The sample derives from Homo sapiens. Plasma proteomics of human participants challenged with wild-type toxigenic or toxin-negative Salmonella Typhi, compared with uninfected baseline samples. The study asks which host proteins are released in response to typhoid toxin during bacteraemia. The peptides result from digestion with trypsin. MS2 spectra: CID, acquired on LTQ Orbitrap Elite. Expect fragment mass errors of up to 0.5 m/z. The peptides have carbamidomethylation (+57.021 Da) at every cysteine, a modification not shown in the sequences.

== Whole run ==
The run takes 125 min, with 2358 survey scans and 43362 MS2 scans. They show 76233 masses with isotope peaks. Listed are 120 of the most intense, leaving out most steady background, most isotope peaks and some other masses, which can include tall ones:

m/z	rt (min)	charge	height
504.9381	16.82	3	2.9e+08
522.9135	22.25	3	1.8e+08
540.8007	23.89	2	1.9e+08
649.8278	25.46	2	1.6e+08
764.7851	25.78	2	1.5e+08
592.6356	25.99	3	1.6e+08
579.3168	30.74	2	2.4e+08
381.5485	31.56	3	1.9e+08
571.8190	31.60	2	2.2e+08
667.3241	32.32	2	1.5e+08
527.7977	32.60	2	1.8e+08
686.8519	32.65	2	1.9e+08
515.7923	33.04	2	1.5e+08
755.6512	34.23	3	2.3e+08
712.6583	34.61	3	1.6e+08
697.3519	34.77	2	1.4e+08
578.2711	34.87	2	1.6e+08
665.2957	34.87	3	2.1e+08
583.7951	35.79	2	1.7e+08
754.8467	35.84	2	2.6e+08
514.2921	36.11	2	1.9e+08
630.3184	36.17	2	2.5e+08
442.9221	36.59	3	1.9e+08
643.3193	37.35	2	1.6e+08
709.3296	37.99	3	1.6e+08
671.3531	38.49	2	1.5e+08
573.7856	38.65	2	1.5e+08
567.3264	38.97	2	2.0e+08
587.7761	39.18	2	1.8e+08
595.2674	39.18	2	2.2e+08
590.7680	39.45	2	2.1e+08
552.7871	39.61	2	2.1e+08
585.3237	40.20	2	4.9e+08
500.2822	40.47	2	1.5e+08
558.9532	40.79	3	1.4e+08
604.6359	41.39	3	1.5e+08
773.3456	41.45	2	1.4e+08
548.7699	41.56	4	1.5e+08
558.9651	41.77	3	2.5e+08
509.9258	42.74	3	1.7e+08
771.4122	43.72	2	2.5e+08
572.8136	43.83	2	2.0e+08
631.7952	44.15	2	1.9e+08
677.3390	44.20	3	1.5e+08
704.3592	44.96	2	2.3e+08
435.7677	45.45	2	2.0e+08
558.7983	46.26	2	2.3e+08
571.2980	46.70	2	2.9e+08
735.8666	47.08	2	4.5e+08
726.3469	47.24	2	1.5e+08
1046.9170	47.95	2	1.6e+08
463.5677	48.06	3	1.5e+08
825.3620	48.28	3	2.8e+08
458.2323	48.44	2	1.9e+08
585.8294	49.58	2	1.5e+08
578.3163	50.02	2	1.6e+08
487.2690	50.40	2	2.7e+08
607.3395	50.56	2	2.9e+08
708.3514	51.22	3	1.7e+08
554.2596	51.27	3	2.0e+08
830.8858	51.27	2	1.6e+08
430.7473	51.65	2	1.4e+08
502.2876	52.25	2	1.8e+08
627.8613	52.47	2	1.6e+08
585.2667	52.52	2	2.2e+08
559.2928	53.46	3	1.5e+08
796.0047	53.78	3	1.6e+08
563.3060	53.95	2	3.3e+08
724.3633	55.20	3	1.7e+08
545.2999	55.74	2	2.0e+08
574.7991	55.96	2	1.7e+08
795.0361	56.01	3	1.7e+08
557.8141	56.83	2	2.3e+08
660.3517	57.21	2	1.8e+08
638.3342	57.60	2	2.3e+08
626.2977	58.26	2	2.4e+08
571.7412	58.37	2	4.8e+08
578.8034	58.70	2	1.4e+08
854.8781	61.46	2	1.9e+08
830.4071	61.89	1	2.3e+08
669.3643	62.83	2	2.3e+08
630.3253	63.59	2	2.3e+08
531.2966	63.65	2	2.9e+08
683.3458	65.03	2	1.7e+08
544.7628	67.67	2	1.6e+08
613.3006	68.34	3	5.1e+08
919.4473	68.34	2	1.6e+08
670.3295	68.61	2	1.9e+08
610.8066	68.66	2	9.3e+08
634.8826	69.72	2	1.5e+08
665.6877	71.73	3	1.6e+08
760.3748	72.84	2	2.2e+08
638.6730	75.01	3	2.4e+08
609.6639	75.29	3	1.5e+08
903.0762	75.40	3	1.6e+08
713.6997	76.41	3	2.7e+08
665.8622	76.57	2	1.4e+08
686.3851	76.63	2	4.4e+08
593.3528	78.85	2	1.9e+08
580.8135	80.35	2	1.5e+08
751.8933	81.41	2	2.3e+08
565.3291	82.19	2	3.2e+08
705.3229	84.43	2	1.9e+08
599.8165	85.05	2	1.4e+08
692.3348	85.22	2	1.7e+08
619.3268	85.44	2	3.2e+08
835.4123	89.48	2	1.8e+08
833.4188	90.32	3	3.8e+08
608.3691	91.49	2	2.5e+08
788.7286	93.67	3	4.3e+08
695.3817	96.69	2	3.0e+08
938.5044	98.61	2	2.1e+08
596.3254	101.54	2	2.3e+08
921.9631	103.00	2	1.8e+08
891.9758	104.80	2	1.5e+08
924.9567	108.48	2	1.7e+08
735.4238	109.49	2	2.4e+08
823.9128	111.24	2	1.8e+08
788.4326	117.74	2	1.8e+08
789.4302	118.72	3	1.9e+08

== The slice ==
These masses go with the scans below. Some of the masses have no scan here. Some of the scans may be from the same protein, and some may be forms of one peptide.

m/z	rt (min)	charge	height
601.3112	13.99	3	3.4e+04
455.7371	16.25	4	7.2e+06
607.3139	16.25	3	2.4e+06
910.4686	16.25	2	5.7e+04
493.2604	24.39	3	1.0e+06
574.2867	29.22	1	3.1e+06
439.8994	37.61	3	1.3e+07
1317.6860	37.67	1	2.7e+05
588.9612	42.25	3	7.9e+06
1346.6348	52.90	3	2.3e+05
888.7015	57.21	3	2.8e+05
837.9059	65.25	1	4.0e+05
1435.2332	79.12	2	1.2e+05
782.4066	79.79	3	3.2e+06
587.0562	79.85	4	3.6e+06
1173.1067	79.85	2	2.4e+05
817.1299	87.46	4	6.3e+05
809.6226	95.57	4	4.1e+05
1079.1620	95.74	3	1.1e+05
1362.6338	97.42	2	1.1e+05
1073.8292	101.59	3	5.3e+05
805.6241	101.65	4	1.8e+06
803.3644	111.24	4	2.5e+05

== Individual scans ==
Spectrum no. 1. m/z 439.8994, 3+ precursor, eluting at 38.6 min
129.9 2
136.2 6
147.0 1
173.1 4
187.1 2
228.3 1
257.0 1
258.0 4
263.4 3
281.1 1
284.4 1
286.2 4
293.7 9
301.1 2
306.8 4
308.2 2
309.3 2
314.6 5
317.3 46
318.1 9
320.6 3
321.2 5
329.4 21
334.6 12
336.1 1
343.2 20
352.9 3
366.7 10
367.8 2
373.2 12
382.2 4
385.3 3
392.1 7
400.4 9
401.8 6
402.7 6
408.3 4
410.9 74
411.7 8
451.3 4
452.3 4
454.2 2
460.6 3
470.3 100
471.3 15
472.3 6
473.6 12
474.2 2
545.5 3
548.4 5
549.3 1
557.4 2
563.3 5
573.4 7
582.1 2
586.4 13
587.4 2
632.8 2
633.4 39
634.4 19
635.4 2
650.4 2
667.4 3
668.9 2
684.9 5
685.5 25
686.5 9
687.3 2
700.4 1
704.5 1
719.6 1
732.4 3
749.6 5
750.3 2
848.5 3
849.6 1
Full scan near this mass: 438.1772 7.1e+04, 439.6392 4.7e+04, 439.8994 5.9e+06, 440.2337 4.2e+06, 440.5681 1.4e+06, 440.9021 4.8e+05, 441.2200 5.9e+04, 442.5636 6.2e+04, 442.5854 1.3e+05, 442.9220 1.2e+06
Peak identities:
m/z 373.2: y3
m/z 470.3: y4
m/z 633.4: y5
m/z 317.3: y5^2
m/z 366.7: y6^2
m/z 573.4: y9^2
m/z 173.1: b2
m/z 301.1: b3
m/z 400.4: b4
m/z 293.7: b5^2
m/z 685.5: b6
m/z 343.2: b6^2
m/z 848.5: b7
m/z 473.6: b8^2
m/z 667.4: b6-18
m/z 334.6: b6-18^2
m/z 586.4: b5 or b10^2
m/z 136.2: immonium Y
m/z 471.3: y4+i
m/z 634.4: y5+i
m/z 686.5: b6+i
m/z 849.6: b7+i
Potential peptides:
* GDKVWVYPPEK: near certain
From: Hemopexin (HPX, P02790)

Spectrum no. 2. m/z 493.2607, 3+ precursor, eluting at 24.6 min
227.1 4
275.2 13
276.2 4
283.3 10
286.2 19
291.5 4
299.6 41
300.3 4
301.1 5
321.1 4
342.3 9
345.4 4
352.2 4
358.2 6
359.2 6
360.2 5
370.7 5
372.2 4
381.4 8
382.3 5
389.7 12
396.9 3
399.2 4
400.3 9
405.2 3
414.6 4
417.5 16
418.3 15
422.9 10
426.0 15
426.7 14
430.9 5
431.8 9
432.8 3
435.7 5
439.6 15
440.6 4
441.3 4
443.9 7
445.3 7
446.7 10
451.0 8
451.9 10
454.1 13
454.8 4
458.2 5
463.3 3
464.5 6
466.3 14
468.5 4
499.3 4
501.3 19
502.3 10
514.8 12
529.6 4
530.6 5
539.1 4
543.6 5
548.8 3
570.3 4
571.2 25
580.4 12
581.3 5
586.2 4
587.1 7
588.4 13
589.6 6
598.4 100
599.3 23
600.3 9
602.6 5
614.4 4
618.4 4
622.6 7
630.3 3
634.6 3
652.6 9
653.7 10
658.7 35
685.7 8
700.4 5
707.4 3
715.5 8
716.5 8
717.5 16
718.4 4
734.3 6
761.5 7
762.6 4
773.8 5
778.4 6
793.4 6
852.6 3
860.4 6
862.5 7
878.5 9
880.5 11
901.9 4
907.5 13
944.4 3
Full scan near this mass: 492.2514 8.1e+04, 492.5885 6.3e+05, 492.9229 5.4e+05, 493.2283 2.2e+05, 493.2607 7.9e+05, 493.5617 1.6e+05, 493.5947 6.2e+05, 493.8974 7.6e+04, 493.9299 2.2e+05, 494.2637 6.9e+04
Against scan 1, the neutral mass is about 160.08 Da heavier. Shared peaks include that scan's b3 and b4. Shifted by that mass, divided by the ion's charge: scan 1's y9^2 to 653.7 (y10^2 here).
Peak identities:
m/z 275.2: y2
m/z 501.3: y4
m/z 598.4: y5
m/z 299.6: y5^2
m/z 761.5: y6
m/z 653.7: y10^2
m/z 301.1: b3
m/z 400.3: b4
m/z 717.5: b6
m/z 880.5: b7
m/z 431.8: b7-18^2
m/z 580.4: y5-18 or y9-18^2
m/z 599.3: y5+i
m/z 718.4: b6+i
Potential peptides:
* GDKVW[Dioxidation]VYPPEKK: very likely
From: Hemopexin (HPX, P02790)

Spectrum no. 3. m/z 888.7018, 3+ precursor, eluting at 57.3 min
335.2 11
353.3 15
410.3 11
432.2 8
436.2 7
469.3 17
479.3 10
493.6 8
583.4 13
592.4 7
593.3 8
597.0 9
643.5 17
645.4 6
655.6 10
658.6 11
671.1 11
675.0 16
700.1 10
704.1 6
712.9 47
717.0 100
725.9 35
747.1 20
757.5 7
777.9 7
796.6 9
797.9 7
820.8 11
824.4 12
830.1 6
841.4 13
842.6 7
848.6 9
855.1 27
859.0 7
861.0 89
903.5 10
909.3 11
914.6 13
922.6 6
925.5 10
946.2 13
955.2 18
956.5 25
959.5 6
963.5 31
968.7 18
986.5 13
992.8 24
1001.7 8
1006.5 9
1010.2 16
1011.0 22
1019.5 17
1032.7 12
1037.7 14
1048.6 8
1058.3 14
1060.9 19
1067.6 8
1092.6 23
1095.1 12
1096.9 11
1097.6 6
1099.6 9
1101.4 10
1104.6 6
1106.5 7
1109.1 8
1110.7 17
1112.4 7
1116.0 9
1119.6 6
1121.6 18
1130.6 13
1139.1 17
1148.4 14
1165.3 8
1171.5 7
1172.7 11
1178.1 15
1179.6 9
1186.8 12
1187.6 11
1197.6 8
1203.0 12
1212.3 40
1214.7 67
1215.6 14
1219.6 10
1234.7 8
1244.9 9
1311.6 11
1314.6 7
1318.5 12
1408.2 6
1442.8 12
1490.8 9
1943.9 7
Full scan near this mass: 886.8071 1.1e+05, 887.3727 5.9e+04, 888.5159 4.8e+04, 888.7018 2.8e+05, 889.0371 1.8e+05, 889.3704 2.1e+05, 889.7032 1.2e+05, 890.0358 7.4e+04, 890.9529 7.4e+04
Peak identities:
m/z 1219.6: y11
m/z 675.0: y12^2
m/z 658.6: b12^2
m/z 796.6: b14^2
m/z 861.0: b15^2
m/z 1244.9: b23^2
m/z 1130.6: y20-18^2
m/z 922.6: b9-18
Potential peptides:
* AGEQQLSEPEDMEM[Oxidation]EAGDTDDPPR selected as M+1: long shot
* AGEQQLSEPEDM[Oxidation]EMEAGDTDDPPR selected as M+1: long shot
From: Ubiquitin carboxyl-terminal hydrolase 7 (USP7, Q93009), if the peptide is right

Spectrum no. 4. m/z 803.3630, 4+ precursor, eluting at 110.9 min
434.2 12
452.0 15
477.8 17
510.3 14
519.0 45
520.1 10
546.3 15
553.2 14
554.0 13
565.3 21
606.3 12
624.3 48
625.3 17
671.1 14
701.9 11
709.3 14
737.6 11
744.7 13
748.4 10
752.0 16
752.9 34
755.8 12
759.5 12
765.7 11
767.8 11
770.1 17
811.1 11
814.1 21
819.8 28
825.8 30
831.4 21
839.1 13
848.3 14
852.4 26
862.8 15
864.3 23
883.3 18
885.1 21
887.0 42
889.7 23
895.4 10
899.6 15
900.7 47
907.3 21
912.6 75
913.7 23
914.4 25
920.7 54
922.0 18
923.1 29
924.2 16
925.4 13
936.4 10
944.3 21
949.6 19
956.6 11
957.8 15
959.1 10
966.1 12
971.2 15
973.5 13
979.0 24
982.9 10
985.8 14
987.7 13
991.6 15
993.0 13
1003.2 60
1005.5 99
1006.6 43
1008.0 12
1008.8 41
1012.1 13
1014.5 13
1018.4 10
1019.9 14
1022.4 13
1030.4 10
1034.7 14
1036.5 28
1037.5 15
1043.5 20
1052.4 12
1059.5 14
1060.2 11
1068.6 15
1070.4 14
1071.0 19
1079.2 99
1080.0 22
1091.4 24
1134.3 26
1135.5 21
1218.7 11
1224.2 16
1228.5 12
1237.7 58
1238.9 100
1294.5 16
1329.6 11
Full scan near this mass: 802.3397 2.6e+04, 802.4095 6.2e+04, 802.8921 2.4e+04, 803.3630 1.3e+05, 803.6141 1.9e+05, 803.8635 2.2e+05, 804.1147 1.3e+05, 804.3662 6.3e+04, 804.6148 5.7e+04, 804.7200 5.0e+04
Peak identities:
m/z 452.0: y4
m/z 553.2: y5
m/z 624.3: y6
m/z 737.6: y7
m/z 852.4: y8
m/z 923.1: y15^2
m/z 1134.3: y18^2
m/z 1008.8: y25^3
m/z 831.4: b8
m/z 944.3: b9
m/z 1091.4: b10
m/z 770.1: b14^2
m/z 912.6: b16^2
m/z 1005.5: b17^2
m/z 1079.2: b18^2
m/z 1237.7: b20^2
m/z 1329.6: b22^2
m/z 625.3: y6+i
Potential peptides:
* GECQAEGVLFFQGDREWFW[Oxidation]DLATGTM[Oxidation]K: likely
From: Hemopexin (HPX, P02790), if the peptide is right

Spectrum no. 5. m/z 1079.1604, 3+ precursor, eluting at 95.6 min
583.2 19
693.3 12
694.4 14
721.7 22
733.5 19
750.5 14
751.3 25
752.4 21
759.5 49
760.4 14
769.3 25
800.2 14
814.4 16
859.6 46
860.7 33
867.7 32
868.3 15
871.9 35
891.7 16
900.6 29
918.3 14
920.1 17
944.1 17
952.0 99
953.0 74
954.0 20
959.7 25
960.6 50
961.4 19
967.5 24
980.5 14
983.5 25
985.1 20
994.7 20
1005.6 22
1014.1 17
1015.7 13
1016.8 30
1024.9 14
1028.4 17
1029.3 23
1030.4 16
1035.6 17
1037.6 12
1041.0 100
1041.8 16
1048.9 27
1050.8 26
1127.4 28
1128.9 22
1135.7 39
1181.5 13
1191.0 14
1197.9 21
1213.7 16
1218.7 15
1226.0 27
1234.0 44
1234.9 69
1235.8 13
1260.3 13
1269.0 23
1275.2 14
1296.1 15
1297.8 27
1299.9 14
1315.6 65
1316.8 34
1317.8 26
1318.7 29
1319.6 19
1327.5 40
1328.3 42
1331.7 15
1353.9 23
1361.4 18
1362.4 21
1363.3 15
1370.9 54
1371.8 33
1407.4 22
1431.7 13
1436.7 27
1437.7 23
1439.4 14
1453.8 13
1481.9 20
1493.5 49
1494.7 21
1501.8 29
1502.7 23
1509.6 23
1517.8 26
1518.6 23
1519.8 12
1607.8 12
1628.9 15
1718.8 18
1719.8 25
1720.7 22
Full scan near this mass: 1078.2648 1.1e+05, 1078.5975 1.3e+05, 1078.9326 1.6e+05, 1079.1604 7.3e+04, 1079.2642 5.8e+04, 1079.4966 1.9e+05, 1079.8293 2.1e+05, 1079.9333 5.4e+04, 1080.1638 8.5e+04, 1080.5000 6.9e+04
Peak identities: no ion series assigned
Potential peptides: unknown

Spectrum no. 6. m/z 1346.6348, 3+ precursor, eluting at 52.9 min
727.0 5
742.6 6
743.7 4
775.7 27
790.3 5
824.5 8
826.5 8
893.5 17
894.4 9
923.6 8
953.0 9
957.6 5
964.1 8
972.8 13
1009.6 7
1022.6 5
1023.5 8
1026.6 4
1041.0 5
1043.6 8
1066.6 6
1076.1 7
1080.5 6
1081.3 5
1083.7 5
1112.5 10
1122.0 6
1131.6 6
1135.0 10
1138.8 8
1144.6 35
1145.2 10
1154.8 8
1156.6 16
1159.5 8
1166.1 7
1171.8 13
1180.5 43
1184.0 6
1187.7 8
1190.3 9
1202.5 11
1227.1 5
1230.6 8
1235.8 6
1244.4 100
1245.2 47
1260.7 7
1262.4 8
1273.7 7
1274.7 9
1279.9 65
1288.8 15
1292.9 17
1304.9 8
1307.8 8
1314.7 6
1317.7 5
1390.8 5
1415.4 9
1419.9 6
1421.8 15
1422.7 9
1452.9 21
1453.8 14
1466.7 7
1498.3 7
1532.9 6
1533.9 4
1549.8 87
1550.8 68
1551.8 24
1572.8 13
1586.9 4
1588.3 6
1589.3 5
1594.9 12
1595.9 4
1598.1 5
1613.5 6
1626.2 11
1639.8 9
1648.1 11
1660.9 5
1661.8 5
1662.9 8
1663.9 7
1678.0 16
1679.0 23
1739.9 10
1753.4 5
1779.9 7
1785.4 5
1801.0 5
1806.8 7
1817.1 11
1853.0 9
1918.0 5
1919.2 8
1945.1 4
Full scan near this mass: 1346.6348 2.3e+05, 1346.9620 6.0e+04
Peak identities:
m/z 742.6: y6
m/z 1043.6: y9
m/z 1171.8: y10
m/z 1452.9: y13
m/z 1549.8: y14
m/z 775.7: y14^2
m/z 1678.0: y15
m/z 1421.8: y26^2
m/z 1572.8: y29^2
m/z 1679.0: y31^2
m/z 1919.2: y35^2
m/z 1279.9: y35^3
m/z 893.5: b8
m/z 1023.5: b19^2
m/z 1180.5: b22^2
m/z 1244.4: b23^2
m/z 1753.4: b33^2
m/z 826.5: y7-17
m/z 1026.6: y9-17
m/z 1532.9: y14-17
m/z 1660.9: y15-17
m/z 1145.2: y21-18^2
m/z 1314.7: b12-18
m/z 894.4: b8+i
m/z 1453.8: y13+i
m/z 1533.9: y14-17+i
m/z 1550.8: y14+i
m/z 1661.8: y15-17+i
Potential peptides:
* SLPMDHPDSSQHGPPFEGQ[Deamidated]SQVQPPPSQEATPLQQEK selected as M+1: likely
* SLPMDHPDSSQHGPPFEGQSQ[Deamidated]VQPPPSQEATPLQQEK selected as M+1: long shot
* SLPMDHPDSSQ[Deamidated]HGPPFEGQSQVQPPPSQEATPLQQEK selected as M+1: long shot
From: Extracellular matrix protein 1 (ECM1, Q16610)

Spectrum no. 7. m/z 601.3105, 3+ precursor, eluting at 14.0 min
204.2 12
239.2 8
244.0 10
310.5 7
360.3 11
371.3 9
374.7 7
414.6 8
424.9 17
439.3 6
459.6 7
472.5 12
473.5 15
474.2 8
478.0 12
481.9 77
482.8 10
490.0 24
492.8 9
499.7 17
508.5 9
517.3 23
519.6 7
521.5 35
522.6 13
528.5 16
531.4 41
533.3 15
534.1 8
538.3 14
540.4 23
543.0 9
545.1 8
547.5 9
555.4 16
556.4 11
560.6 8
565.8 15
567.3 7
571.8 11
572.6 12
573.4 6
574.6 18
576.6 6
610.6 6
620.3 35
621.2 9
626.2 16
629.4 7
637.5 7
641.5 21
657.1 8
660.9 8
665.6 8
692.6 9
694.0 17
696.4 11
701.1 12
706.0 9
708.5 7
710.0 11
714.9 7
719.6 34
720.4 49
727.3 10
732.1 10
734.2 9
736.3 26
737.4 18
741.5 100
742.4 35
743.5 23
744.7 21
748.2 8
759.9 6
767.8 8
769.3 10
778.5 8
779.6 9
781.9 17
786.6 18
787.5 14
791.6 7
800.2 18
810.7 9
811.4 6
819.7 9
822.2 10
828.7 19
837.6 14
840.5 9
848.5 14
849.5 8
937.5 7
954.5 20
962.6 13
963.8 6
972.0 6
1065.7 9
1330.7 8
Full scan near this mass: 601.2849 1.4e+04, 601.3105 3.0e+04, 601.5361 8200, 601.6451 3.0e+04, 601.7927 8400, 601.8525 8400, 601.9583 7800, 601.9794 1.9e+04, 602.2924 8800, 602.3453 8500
Peak identities:
m/z 204.2: y2
m/z 555.4: y5
m/z 626.2: y6
m/z 741.5: y7
m/z 371.3: y7^2
m/z 840.5: y8
m/z 954.5: y9
m/z 478.0: y9^2
m/z 641.5: y12^2
m/z 710.0: y13^2
m/z 837.6: y16^2
m/z 521.5: b5
m/z 620.3: b6
m/z 719.6: b7
m/z 360.3: b7^2
m/z 848.5: b8
m/z 424.9: b8^2
m/z 962.6: b9
m/z 481.9: b9^2
m/z 531.4: b10^2
m/z 800.2: b15^2
m/z 538.3: y5-17
m/z 937.5: y9-17
m/z 1330.7: b13-18
m/z 828.7: b16^2 or y16-18^2
m/z 522.6: b5+i
m/z 621.2: b6+i
m/z 742.4: y7+i
m/z 849.5: b8+i
m/z 963.8: b9+i
Potential peptides:
* KDGT[Dehydrated]HVVENVDATHIGK: toss-up
* KDGTHVVE[Dehydrated]NVDATHIGK: long shot
* KD[Dehydrated]GTHVVENVDATHIGK: long shot
From: Coagulation factor XIII A chain (F13A1, P00488)

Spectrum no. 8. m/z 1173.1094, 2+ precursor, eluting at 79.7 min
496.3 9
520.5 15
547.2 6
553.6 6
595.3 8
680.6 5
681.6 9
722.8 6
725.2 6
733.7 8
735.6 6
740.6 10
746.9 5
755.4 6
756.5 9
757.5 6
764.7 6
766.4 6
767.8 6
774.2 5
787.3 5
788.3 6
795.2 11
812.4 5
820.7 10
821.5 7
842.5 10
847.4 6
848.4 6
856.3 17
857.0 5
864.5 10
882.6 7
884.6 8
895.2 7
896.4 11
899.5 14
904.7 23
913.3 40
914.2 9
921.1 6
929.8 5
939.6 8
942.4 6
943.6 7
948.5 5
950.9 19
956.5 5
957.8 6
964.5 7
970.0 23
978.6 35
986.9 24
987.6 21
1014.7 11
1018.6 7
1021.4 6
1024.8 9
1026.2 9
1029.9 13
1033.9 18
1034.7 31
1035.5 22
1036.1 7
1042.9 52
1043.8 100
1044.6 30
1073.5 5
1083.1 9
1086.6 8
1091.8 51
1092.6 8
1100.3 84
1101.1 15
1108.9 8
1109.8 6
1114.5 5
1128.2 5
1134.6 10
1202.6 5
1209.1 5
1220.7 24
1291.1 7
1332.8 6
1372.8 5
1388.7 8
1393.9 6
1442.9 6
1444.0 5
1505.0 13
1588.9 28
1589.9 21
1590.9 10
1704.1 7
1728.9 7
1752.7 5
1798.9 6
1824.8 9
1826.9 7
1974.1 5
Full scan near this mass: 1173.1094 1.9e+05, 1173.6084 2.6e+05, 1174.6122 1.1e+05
Peak identities:
m/z 520.5: y4
m/z 957.8: y8
m/z 1014.7: y9
m/z 1588.9: y14
m/z 795.2: y14^2
m/z 1704.1: y15
m/z 950.9: y17^2
m/z 1042.9: y19^2
m/z 899.5: b9
m/z 1202.6: b11
m/z 1388.7: b13
m/z 1043.8: b19^2
m/z 1100.3: b20^2
m/z 939.6: y8-18
m/z 882.6: b9-17
m/z 1034.7: b19-18^2
m/z 1018.6: a10
m/z 820.7: y7 or b15^2
m/z 1589.9: y14+i
Potential peptides:
* NFPSPVDAAFRQ[Deamidated]GHNSVFLIK: very likely
* NFPSPVDAAFRQGHN[Deamidated]SVFLIK: long shot
From: Hemopexin (HPX, P02790)

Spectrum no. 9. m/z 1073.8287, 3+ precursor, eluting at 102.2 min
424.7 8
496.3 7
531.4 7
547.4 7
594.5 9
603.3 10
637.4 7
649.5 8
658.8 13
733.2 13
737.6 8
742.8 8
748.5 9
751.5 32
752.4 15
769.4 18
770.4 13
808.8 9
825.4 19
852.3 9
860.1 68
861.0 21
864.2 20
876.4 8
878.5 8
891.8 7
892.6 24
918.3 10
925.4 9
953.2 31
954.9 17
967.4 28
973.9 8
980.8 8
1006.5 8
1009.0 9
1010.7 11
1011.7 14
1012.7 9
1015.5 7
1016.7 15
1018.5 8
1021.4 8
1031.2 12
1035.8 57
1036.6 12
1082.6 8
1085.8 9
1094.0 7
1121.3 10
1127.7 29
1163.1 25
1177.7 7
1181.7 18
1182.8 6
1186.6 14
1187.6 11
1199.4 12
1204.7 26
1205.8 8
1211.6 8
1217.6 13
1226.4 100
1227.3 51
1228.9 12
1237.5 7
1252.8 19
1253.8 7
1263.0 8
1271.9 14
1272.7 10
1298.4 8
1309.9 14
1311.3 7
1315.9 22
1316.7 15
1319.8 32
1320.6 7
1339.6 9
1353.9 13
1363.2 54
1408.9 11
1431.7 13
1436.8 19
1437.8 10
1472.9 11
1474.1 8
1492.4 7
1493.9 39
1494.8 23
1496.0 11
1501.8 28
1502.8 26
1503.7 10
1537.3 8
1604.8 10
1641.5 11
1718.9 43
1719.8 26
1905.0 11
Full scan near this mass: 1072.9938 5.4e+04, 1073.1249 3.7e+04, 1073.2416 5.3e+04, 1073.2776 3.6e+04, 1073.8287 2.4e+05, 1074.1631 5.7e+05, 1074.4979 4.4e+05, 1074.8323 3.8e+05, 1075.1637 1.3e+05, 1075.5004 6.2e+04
Peak identities:
m/z 825.4: y6
m/z 967.4: y8
m/z 1082.6: y9
m/z 1181.7: y10
m/z 1252.8: y11
m/z 1339.6: y12
m/z 1436.8: y13
m/z 1493.9: y14
m/z 1718.9: y16
m/z 860.1: y16^2
m/z 1905.0: y17
m/z 953.2: y17^2
m/z 1085.8: y19^2
m/z 1121.3: y20^2
m/z 1177.7: y21^2
m/z 1226.4: y22^2
m/z 954.9: y25^3
m/z 1035.8: y27^3
m/z 496.3: b4
m/z 769.4: b6
m/z 594.5: b10^2
m/z 658.8: b11^2
m/z 1501.8: b12
m/z 751.5: b12^2
m/z 864.2: b14^2
m/z 892.6: b15^2
m/z 1271.9: b23^2
m/z 1472.9: b26^2
m/z 1537.3: b27^2
m/z 878.5: y7-18
m/z 1182.8: y10+i
m/z 1253.8: y11+i
m/z 1437.8: y13+i
m/z 1494.8: y14+i
m/z 1502.8: b12+i
m/z 1719.8: y16+i
Potential peptides:
* DGWHSWPIAHQWPQGPSAVDAAFSWEEK: near certain
From: Hemopexin (HPX, P02790)

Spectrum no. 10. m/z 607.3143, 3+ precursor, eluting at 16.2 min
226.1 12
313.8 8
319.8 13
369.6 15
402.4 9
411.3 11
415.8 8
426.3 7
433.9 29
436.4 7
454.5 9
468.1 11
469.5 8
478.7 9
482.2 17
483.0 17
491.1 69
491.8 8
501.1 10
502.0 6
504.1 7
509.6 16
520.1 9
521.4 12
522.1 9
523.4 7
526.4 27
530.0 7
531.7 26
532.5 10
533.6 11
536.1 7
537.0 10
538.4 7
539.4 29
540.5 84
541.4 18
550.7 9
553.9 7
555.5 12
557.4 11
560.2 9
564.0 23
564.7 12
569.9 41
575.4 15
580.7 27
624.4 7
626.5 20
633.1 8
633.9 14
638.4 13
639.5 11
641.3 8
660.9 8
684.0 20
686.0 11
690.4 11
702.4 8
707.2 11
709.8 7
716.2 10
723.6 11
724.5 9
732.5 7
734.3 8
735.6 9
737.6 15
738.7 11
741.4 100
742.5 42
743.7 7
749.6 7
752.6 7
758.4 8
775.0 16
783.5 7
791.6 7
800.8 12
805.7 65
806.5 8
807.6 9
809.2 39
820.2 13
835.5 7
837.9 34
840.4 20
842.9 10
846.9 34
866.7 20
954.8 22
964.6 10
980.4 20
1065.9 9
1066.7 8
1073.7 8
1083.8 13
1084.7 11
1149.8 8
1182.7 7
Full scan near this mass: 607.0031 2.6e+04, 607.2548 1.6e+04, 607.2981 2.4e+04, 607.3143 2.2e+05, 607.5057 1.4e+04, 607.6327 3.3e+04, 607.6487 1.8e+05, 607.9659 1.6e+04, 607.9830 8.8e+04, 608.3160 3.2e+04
Peak identities:
m/z 454.5: y4
m/z 555.5: y5
m/z 626.5: y6
m/z 313.8: y6^2
m/z 741.4: y7
m/z 840.4: y8
m/z 954.8: y9
m/z 1182.7: y11
m/z 641.3: y12^2
m/z 709.8: y13^2
m/z 846.9: y16^2
m/z 402.4: b4
m/z 539.4: b5
m/z 638.4: b6
m/z 319.8: b6^2
m/z 737.6: b7
m/z 369.6: b7^2
m/z 866.7: b8
m/z 433.9: b8^2
m/z 980.4: b9
m/z 491.1: b9^2
m/z 540.5: b10^2
m/z 684.0: b13^2
m/z 752.6: b14^2
m/z 809.2: b15^2
m/z 837.9: b16^2
m/z 436.4: y4-18
m/z 538.4: y5-17
m/z 226.1: b2-18
m/z 521.4: b5-18
m/z 624.4: b12-18^2
m/z 742.5: y7+i
Potential peptides:
* KDGTHVVENVDATHIGK: near certain
From: Coagulation factor XIII A chain (F13A1, P00488)

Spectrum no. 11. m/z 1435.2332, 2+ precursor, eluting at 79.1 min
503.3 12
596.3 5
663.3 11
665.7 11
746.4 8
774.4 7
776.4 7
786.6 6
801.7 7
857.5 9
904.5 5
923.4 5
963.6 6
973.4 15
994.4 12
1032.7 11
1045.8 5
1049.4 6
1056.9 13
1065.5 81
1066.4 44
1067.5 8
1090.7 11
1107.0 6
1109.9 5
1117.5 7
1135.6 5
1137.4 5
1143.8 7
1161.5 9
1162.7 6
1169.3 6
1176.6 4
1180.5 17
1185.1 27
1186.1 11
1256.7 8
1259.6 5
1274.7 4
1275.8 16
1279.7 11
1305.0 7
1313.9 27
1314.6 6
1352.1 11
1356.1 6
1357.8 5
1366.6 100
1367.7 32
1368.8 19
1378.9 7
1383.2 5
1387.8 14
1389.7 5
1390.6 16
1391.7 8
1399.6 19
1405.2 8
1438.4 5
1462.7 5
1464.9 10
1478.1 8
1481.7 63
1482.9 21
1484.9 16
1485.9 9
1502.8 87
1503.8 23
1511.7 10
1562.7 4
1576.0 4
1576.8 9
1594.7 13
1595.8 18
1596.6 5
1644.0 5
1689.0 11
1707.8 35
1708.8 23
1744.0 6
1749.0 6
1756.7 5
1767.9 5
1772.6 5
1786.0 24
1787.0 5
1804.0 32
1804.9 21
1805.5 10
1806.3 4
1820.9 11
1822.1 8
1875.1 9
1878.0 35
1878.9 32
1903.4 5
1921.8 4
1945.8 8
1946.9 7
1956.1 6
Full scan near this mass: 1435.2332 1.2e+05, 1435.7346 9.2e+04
Peak identities:
m/z 503.3: y5
m/z 663.3: y6
m/z 776.4: y7
m/z 923.4: y8
m/z 994.4: y9
m/z 1065.5: y10
m/z 1180.5: y11
m/z 1279.7: y12
m/z 1366.6: y13
m/z 1481.7: y14
m/z 1594.7: y15
m/z 1707.8: y16
m/z 1820.9: y17
m/z 1878.0: y18
m/z 1056.9: y20^2
m/z 1107.0: y21^2
m/z 1135.6: y22^2
m/z 1185.1: y23^2
m/z 1313.9: y25^2
m/z 1161.5: b11
m/z 1274.7: b12
m/z 1387.8: b13
m/z 1502.8: b14
m/z 1689.0: b16
m/z 1804.0: b17
m/z 1875.1: b18
m/z 1576.8: y15-18
m/z 973.4: b9-18
m/z 1256.7: b12-18
m/z 1484.9: b14-18
m/z 1786.0: b17-18
m/z 963.6: a9
m/z 1066.4: y10+i
m/z 1367.7: y13+i
m/z 1485.9: b14-18+i
m/z 1503.8: b14+i
m/z 1708.8: y16+i
m/z 1804.9: b17+i
m/z 1878.9: y18+i
Potential peptides:
* LEKEVGTPHGIILDSVDAAFICPGSSR selected as M+1: near certain
From: Hemopexin (HPX, P02790)

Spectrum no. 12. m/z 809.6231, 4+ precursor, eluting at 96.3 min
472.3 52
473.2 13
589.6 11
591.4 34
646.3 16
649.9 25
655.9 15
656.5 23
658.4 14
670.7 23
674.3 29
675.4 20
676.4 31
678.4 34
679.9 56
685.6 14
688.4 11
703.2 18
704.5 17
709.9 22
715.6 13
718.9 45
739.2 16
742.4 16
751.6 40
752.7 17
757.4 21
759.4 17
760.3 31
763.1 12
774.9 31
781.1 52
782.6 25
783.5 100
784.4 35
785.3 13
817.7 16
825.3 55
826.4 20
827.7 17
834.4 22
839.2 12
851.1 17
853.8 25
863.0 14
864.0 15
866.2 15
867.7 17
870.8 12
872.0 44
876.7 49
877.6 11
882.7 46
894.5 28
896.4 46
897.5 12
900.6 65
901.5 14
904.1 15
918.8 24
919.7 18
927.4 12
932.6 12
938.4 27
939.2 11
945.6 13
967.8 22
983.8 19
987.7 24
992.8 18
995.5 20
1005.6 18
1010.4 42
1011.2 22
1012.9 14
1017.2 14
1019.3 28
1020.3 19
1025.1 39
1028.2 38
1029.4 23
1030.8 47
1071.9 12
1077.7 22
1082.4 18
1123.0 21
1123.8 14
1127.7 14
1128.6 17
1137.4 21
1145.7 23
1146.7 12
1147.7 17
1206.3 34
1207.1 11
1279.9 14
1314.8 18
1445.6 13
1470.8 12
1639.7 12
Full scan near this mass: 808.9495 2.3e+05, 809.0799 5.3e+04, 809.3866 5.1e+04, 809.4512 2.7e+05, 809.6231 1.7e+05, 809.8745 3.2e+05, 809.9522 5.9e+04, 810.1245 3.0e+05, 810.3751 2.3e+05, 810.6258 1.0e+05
Peak identities:
m/z 591.4: y4
m/z 678.4: y5
m/z 825.3: y6
m/z 896.4: y7
m/z 1082.4: y9
m/z 1017.2: y18^2
m/z 995.5: b8
m/z 759.4: b12^2
m/z 872.0: b14^2
m/z 900.6: b15^2
m/z 992.8: b17^2
m/z 1028.2: b18^2
m/z 1077.7: b19^2
m/z 781.1: b21^3
m/z 1206.3: b22^2
m/z 1279.9: b23^2
m/z 882.7: b24^3
m/z 1030.8: b27^3
m/z 863.0: b14-18^2
m/z 718.9: y13^2 or b19^3
m/z 826.4: y6+i
m/z 897.5: y7+i
Potential peptides:
* DGW[Oxidation]HSWPIAHQWPQGPSAVDAAFSWEEK: long shot
* DGWHSW[Oxidation]PIAHQWPQGPSAVDAAFSWEEK: long shot
* DGWHSWPIAHQW[Oxidation]PQGPSAVDAAFSWEEK: long shot
* DGWH[Oxidation]SWPIAHQWPQGPSAVDAAFSWEEK: long shot
From: Hemopexin (HPX, P02790), if the peptide is right

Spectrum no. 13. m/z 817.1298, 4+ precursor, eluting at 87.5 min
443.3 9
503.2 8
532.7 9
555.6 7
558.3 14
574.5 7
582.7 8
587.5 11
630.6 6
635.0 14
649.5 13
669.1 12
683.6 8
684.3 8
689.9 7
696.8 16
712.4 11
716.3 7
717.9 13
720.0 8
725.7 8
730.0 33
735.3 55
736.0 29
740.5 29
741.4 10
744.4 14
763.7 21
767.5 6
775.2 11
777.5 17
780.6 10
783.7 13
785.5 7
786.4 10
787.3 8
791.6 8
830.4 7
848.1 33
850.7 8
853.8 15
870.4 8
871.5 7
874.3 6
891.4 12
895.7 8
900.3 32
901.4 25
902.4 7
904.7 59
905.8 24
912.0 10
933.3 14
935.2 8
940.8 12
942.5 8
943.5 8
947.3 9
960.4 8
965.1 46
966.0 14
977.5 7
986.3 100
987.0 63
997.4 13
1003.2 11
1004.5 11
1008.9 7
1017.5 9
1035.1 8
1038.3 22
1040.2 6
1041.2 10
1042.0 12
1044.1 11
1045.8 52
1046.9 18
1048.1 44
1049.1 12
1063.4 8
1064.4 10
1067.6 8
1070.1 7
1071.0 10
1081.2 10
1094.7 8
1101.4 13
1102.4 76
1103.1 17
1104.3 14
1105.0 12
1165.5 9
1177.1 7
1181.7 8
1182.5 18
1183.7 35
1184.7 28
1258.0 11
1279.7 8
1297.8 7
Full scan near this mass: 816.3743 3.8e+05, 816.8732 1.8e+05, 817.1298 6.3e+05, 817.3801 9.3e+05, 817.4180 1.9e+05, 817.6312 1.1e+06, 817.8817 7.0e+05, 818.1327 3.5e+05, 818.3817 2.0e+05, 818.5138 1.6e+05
Peak identities:
m/z 740.5: y6
m/z 900.3: y7
m/z 1063.4: y8
m/z 791.6: y13^2
m/z 848.1: y14^2
m/z 904.7: y15^2
m/z 986.3: y16^2
m/z 1071.0: y18^2
m/z 716.3: b7
m/z 874.3: b9
m/z 1182.5: b13
m/z 730.0: b15^2
m/z 1045.8: b21^2
m/z 1102.4: b22^2
m/z 1183.7: b23^2
m/z 1165.5: b13-17
m/z 786.4: b16^2 or b8-17
m/z 741.4: y6+i
Potential peptides:
* SLGPNSCSAN[Ammonia-loss]GPGLYLIHGPNLYCYSDVEK: long shot
From: Hemopexin (HPX, P02790), if the peptide is right

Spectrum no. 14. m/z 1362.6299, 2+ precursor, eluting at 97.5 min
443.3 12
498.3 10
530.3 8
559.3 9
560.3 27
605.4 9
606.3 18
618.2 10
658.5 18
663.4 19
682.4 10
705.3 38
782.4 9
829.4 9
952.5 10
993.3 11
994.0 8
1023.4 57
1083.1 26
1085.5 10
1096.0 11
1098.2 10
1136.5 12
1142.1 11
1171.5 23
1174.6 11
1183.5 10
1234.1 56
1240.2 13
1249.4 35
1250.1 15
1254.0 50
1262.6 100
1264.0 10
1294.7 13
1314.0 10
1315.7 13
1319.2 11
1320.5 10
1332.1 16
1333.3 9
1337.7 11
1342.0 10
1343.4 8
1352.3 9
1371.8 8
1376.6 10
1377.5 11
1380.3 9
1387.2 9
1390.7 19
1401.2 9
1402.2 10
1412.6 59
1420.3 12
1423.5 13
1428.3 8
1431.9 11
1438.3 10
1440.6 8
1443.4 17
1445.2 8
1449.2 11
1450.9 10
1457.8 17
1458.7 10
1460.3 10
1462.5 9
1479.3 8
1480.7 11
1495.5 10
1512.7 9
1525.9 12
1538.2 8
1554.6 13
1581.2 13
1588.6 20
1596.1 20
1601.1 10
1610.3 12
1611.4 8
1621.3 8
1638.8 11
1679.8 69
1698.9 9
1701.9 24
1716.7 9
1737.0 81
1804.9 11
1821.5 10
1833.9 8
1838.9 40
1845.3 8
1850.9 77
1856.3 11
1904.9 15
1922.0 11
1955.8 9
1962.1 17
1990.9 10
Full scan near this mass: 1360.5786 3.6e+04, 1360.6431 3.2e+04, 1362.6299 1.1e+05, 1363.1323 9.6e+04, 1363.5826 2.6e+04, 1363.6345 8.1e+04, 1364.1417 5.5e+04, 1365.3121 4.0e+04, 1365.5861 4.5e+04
Peak identities:
m/z 618.2: y4
m/z 829.4: y6
m/z 1023.4: y8
m/z 1136.5: y9
m/z 1249.4: y10
m/z 1412.6: y11
m/z 1525.9: y12
m/z 1679.8: y14
m/z 1737.0: y15
m/z 1850.9: y16
m/z 1922.0: y17
m/z 1234.1: y22^2
m/z 1262.6: y23^2
m/z 1319.2: y24^2
m/z 1588.6: b16
m/z 1701.9: b17
m/z 1838.9: b18
m/z 1833.9: y16-17
m/z 1904.9: y17-17
m/z 1294.7: b14-18
m/z 1171.5: a13
Potential peptides:
* SLGPNSCSANGPGLYLIHGPNLYCY: near certain
From: Hemopexin (HPX, P02790)

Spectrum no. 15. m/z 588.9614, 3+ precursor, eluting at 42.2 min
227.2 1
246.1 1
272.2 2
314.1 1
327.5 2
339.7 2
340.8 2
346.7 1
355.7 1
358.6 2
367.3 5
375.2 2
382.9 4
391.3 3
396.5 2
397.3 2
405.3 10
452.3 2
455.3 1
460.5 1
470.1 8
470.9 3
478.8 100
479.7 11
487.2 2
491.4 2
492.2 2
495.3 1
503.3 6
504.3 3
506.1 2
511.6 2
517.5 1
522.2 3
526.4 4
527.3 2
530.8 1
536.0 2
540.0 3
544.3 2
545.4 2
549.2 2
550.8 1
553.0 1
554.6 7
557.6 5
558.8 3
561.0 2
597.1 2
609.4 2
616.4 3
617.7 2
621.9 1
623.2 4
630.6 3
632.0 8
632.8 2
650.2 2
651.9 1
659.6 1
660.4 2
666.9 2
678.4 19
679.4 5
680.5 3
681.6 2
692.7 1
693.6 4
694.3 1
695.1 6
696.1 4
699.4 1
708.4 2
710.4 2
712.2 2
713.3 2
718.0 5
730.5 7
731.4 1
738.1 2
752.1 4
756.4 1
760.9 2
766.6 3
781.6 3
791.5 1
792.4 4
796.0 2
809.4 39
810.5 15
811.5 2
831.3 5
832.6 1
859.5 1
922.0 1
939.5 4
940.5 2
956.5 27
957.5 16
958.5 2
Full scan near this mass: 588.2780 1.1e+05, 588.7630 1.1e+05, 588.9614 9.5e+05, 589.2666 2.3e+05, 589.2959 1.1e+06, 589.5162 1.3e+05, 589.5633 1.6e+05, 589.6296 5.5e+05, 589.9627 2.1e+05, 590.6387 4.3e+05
Peak identities:
m/z 616.4: y10^2
m/z 405.3: y7^2 or b6^2
m/z 478.8: y8^2 or b7^2
m/z 809.4: y7 or b6
m/z 956.5: y8 or b7
Potential peptides:
* EFEKFKFAIVM[Oxidation]M[Oxidation]GR: long shot
From: Ubiquitin carboxyl-terminal hydrolase 7 (USP7, Q93009), if the peptide is right

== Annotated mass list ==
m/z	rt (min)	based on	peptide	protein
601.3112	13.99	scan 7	KDGT[Dehydrated]HVVENVDATHIGK (site uncertain)	F13A1
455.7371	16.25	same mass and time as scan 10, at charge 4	KDGTHVVENVDATHIGK	F13A1
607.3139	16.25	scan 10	KDGTHVVENVDATHIGK	F13A1
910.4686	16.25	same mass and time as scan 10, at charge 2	KDGTHVVENVDATHIGK	F13A1
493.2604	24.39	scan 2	GDKVW[Dioxidation]VYPPEKK	HPX
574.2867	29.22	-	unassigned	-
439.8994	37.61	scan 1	GDKVWVYPPEK	HPX
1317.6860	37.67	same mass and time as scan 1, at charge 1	GDKVWVYPPEK	HPX
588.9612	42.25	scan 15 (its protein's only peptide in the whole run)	EFEKFKFAIVM[Oxidation]M[Oxidation]GR (only a guess)	USP7, if the peptide is right (rests on one peptide)
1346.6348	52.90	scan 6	SLPMDHPDSSQHGPPFEGQ[Deamidated]SQVQPPPSQEATPLQQEK selected as M+1 (uncertain)	ECM1
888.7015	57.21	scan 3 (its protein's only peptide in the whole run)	AGEQQLSEPEDMEM[Oxidation]EAGDTDDPPR selected as M+1 (only a guess)	USP7, if the peptide is right (rests on one peptide)
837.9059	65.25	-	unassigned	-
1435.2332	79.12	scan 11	LEKEVGTPHGIILDSVDAAFICPGSSR selected as M+1	HPX
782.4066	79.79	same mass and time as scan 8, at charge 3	NFPSPVDAAFRQ[Deamidated]GHNSVFLIK (site uncertain)	HPX
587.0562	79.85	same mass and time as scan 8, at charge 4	NFPSPVDAAFRQ[Deamidated]GHNSVFLIK (site uncertain)	HPX
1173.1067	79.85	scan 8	NFPSPVDAAFRQ[Deamidated]GHNSVFLIK (site uncertain)	HPX
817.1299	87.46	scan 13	SLGPNSCSAN[Ammonia-loss]GPGLYLIHGPNLYCYSDVEK (only a guess)	HPX, if the peptide is right
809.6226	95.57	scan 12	DGW[Oxidation]HSWPIAHQWPQGPSAVDAAFSWEEK (only a guess)	HPX, if the peptide is right
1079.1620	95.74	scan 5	unassigned	-
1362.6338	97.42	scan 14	SLGPNSCSANGPGLYLIHGPNLYCY	HPX
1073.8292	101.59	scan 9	DGWHSWPIAHQWPQGPSAVDAAFSWEEK	HPX
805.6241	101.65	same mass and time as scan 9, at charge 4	DGWHSWPIAHQWPQGPSAVDAAFSWEEK	HPX
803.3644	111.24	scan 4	GECQAEGVLFFQGDREWFW[Oxidation]DLATGTM[Oxidation]K (uncertain)	HPX, if the peptide is right

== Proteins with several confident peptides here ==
- Scans 1, 2, 8, 9, 11 and 14: 6 peptides of Hemopexin (HPX, P02790). These scans cover residues 92-124, 290-317, 345-371 and 412-436 of its 462 residues. Scans 4, 12 and 13 may belong here too.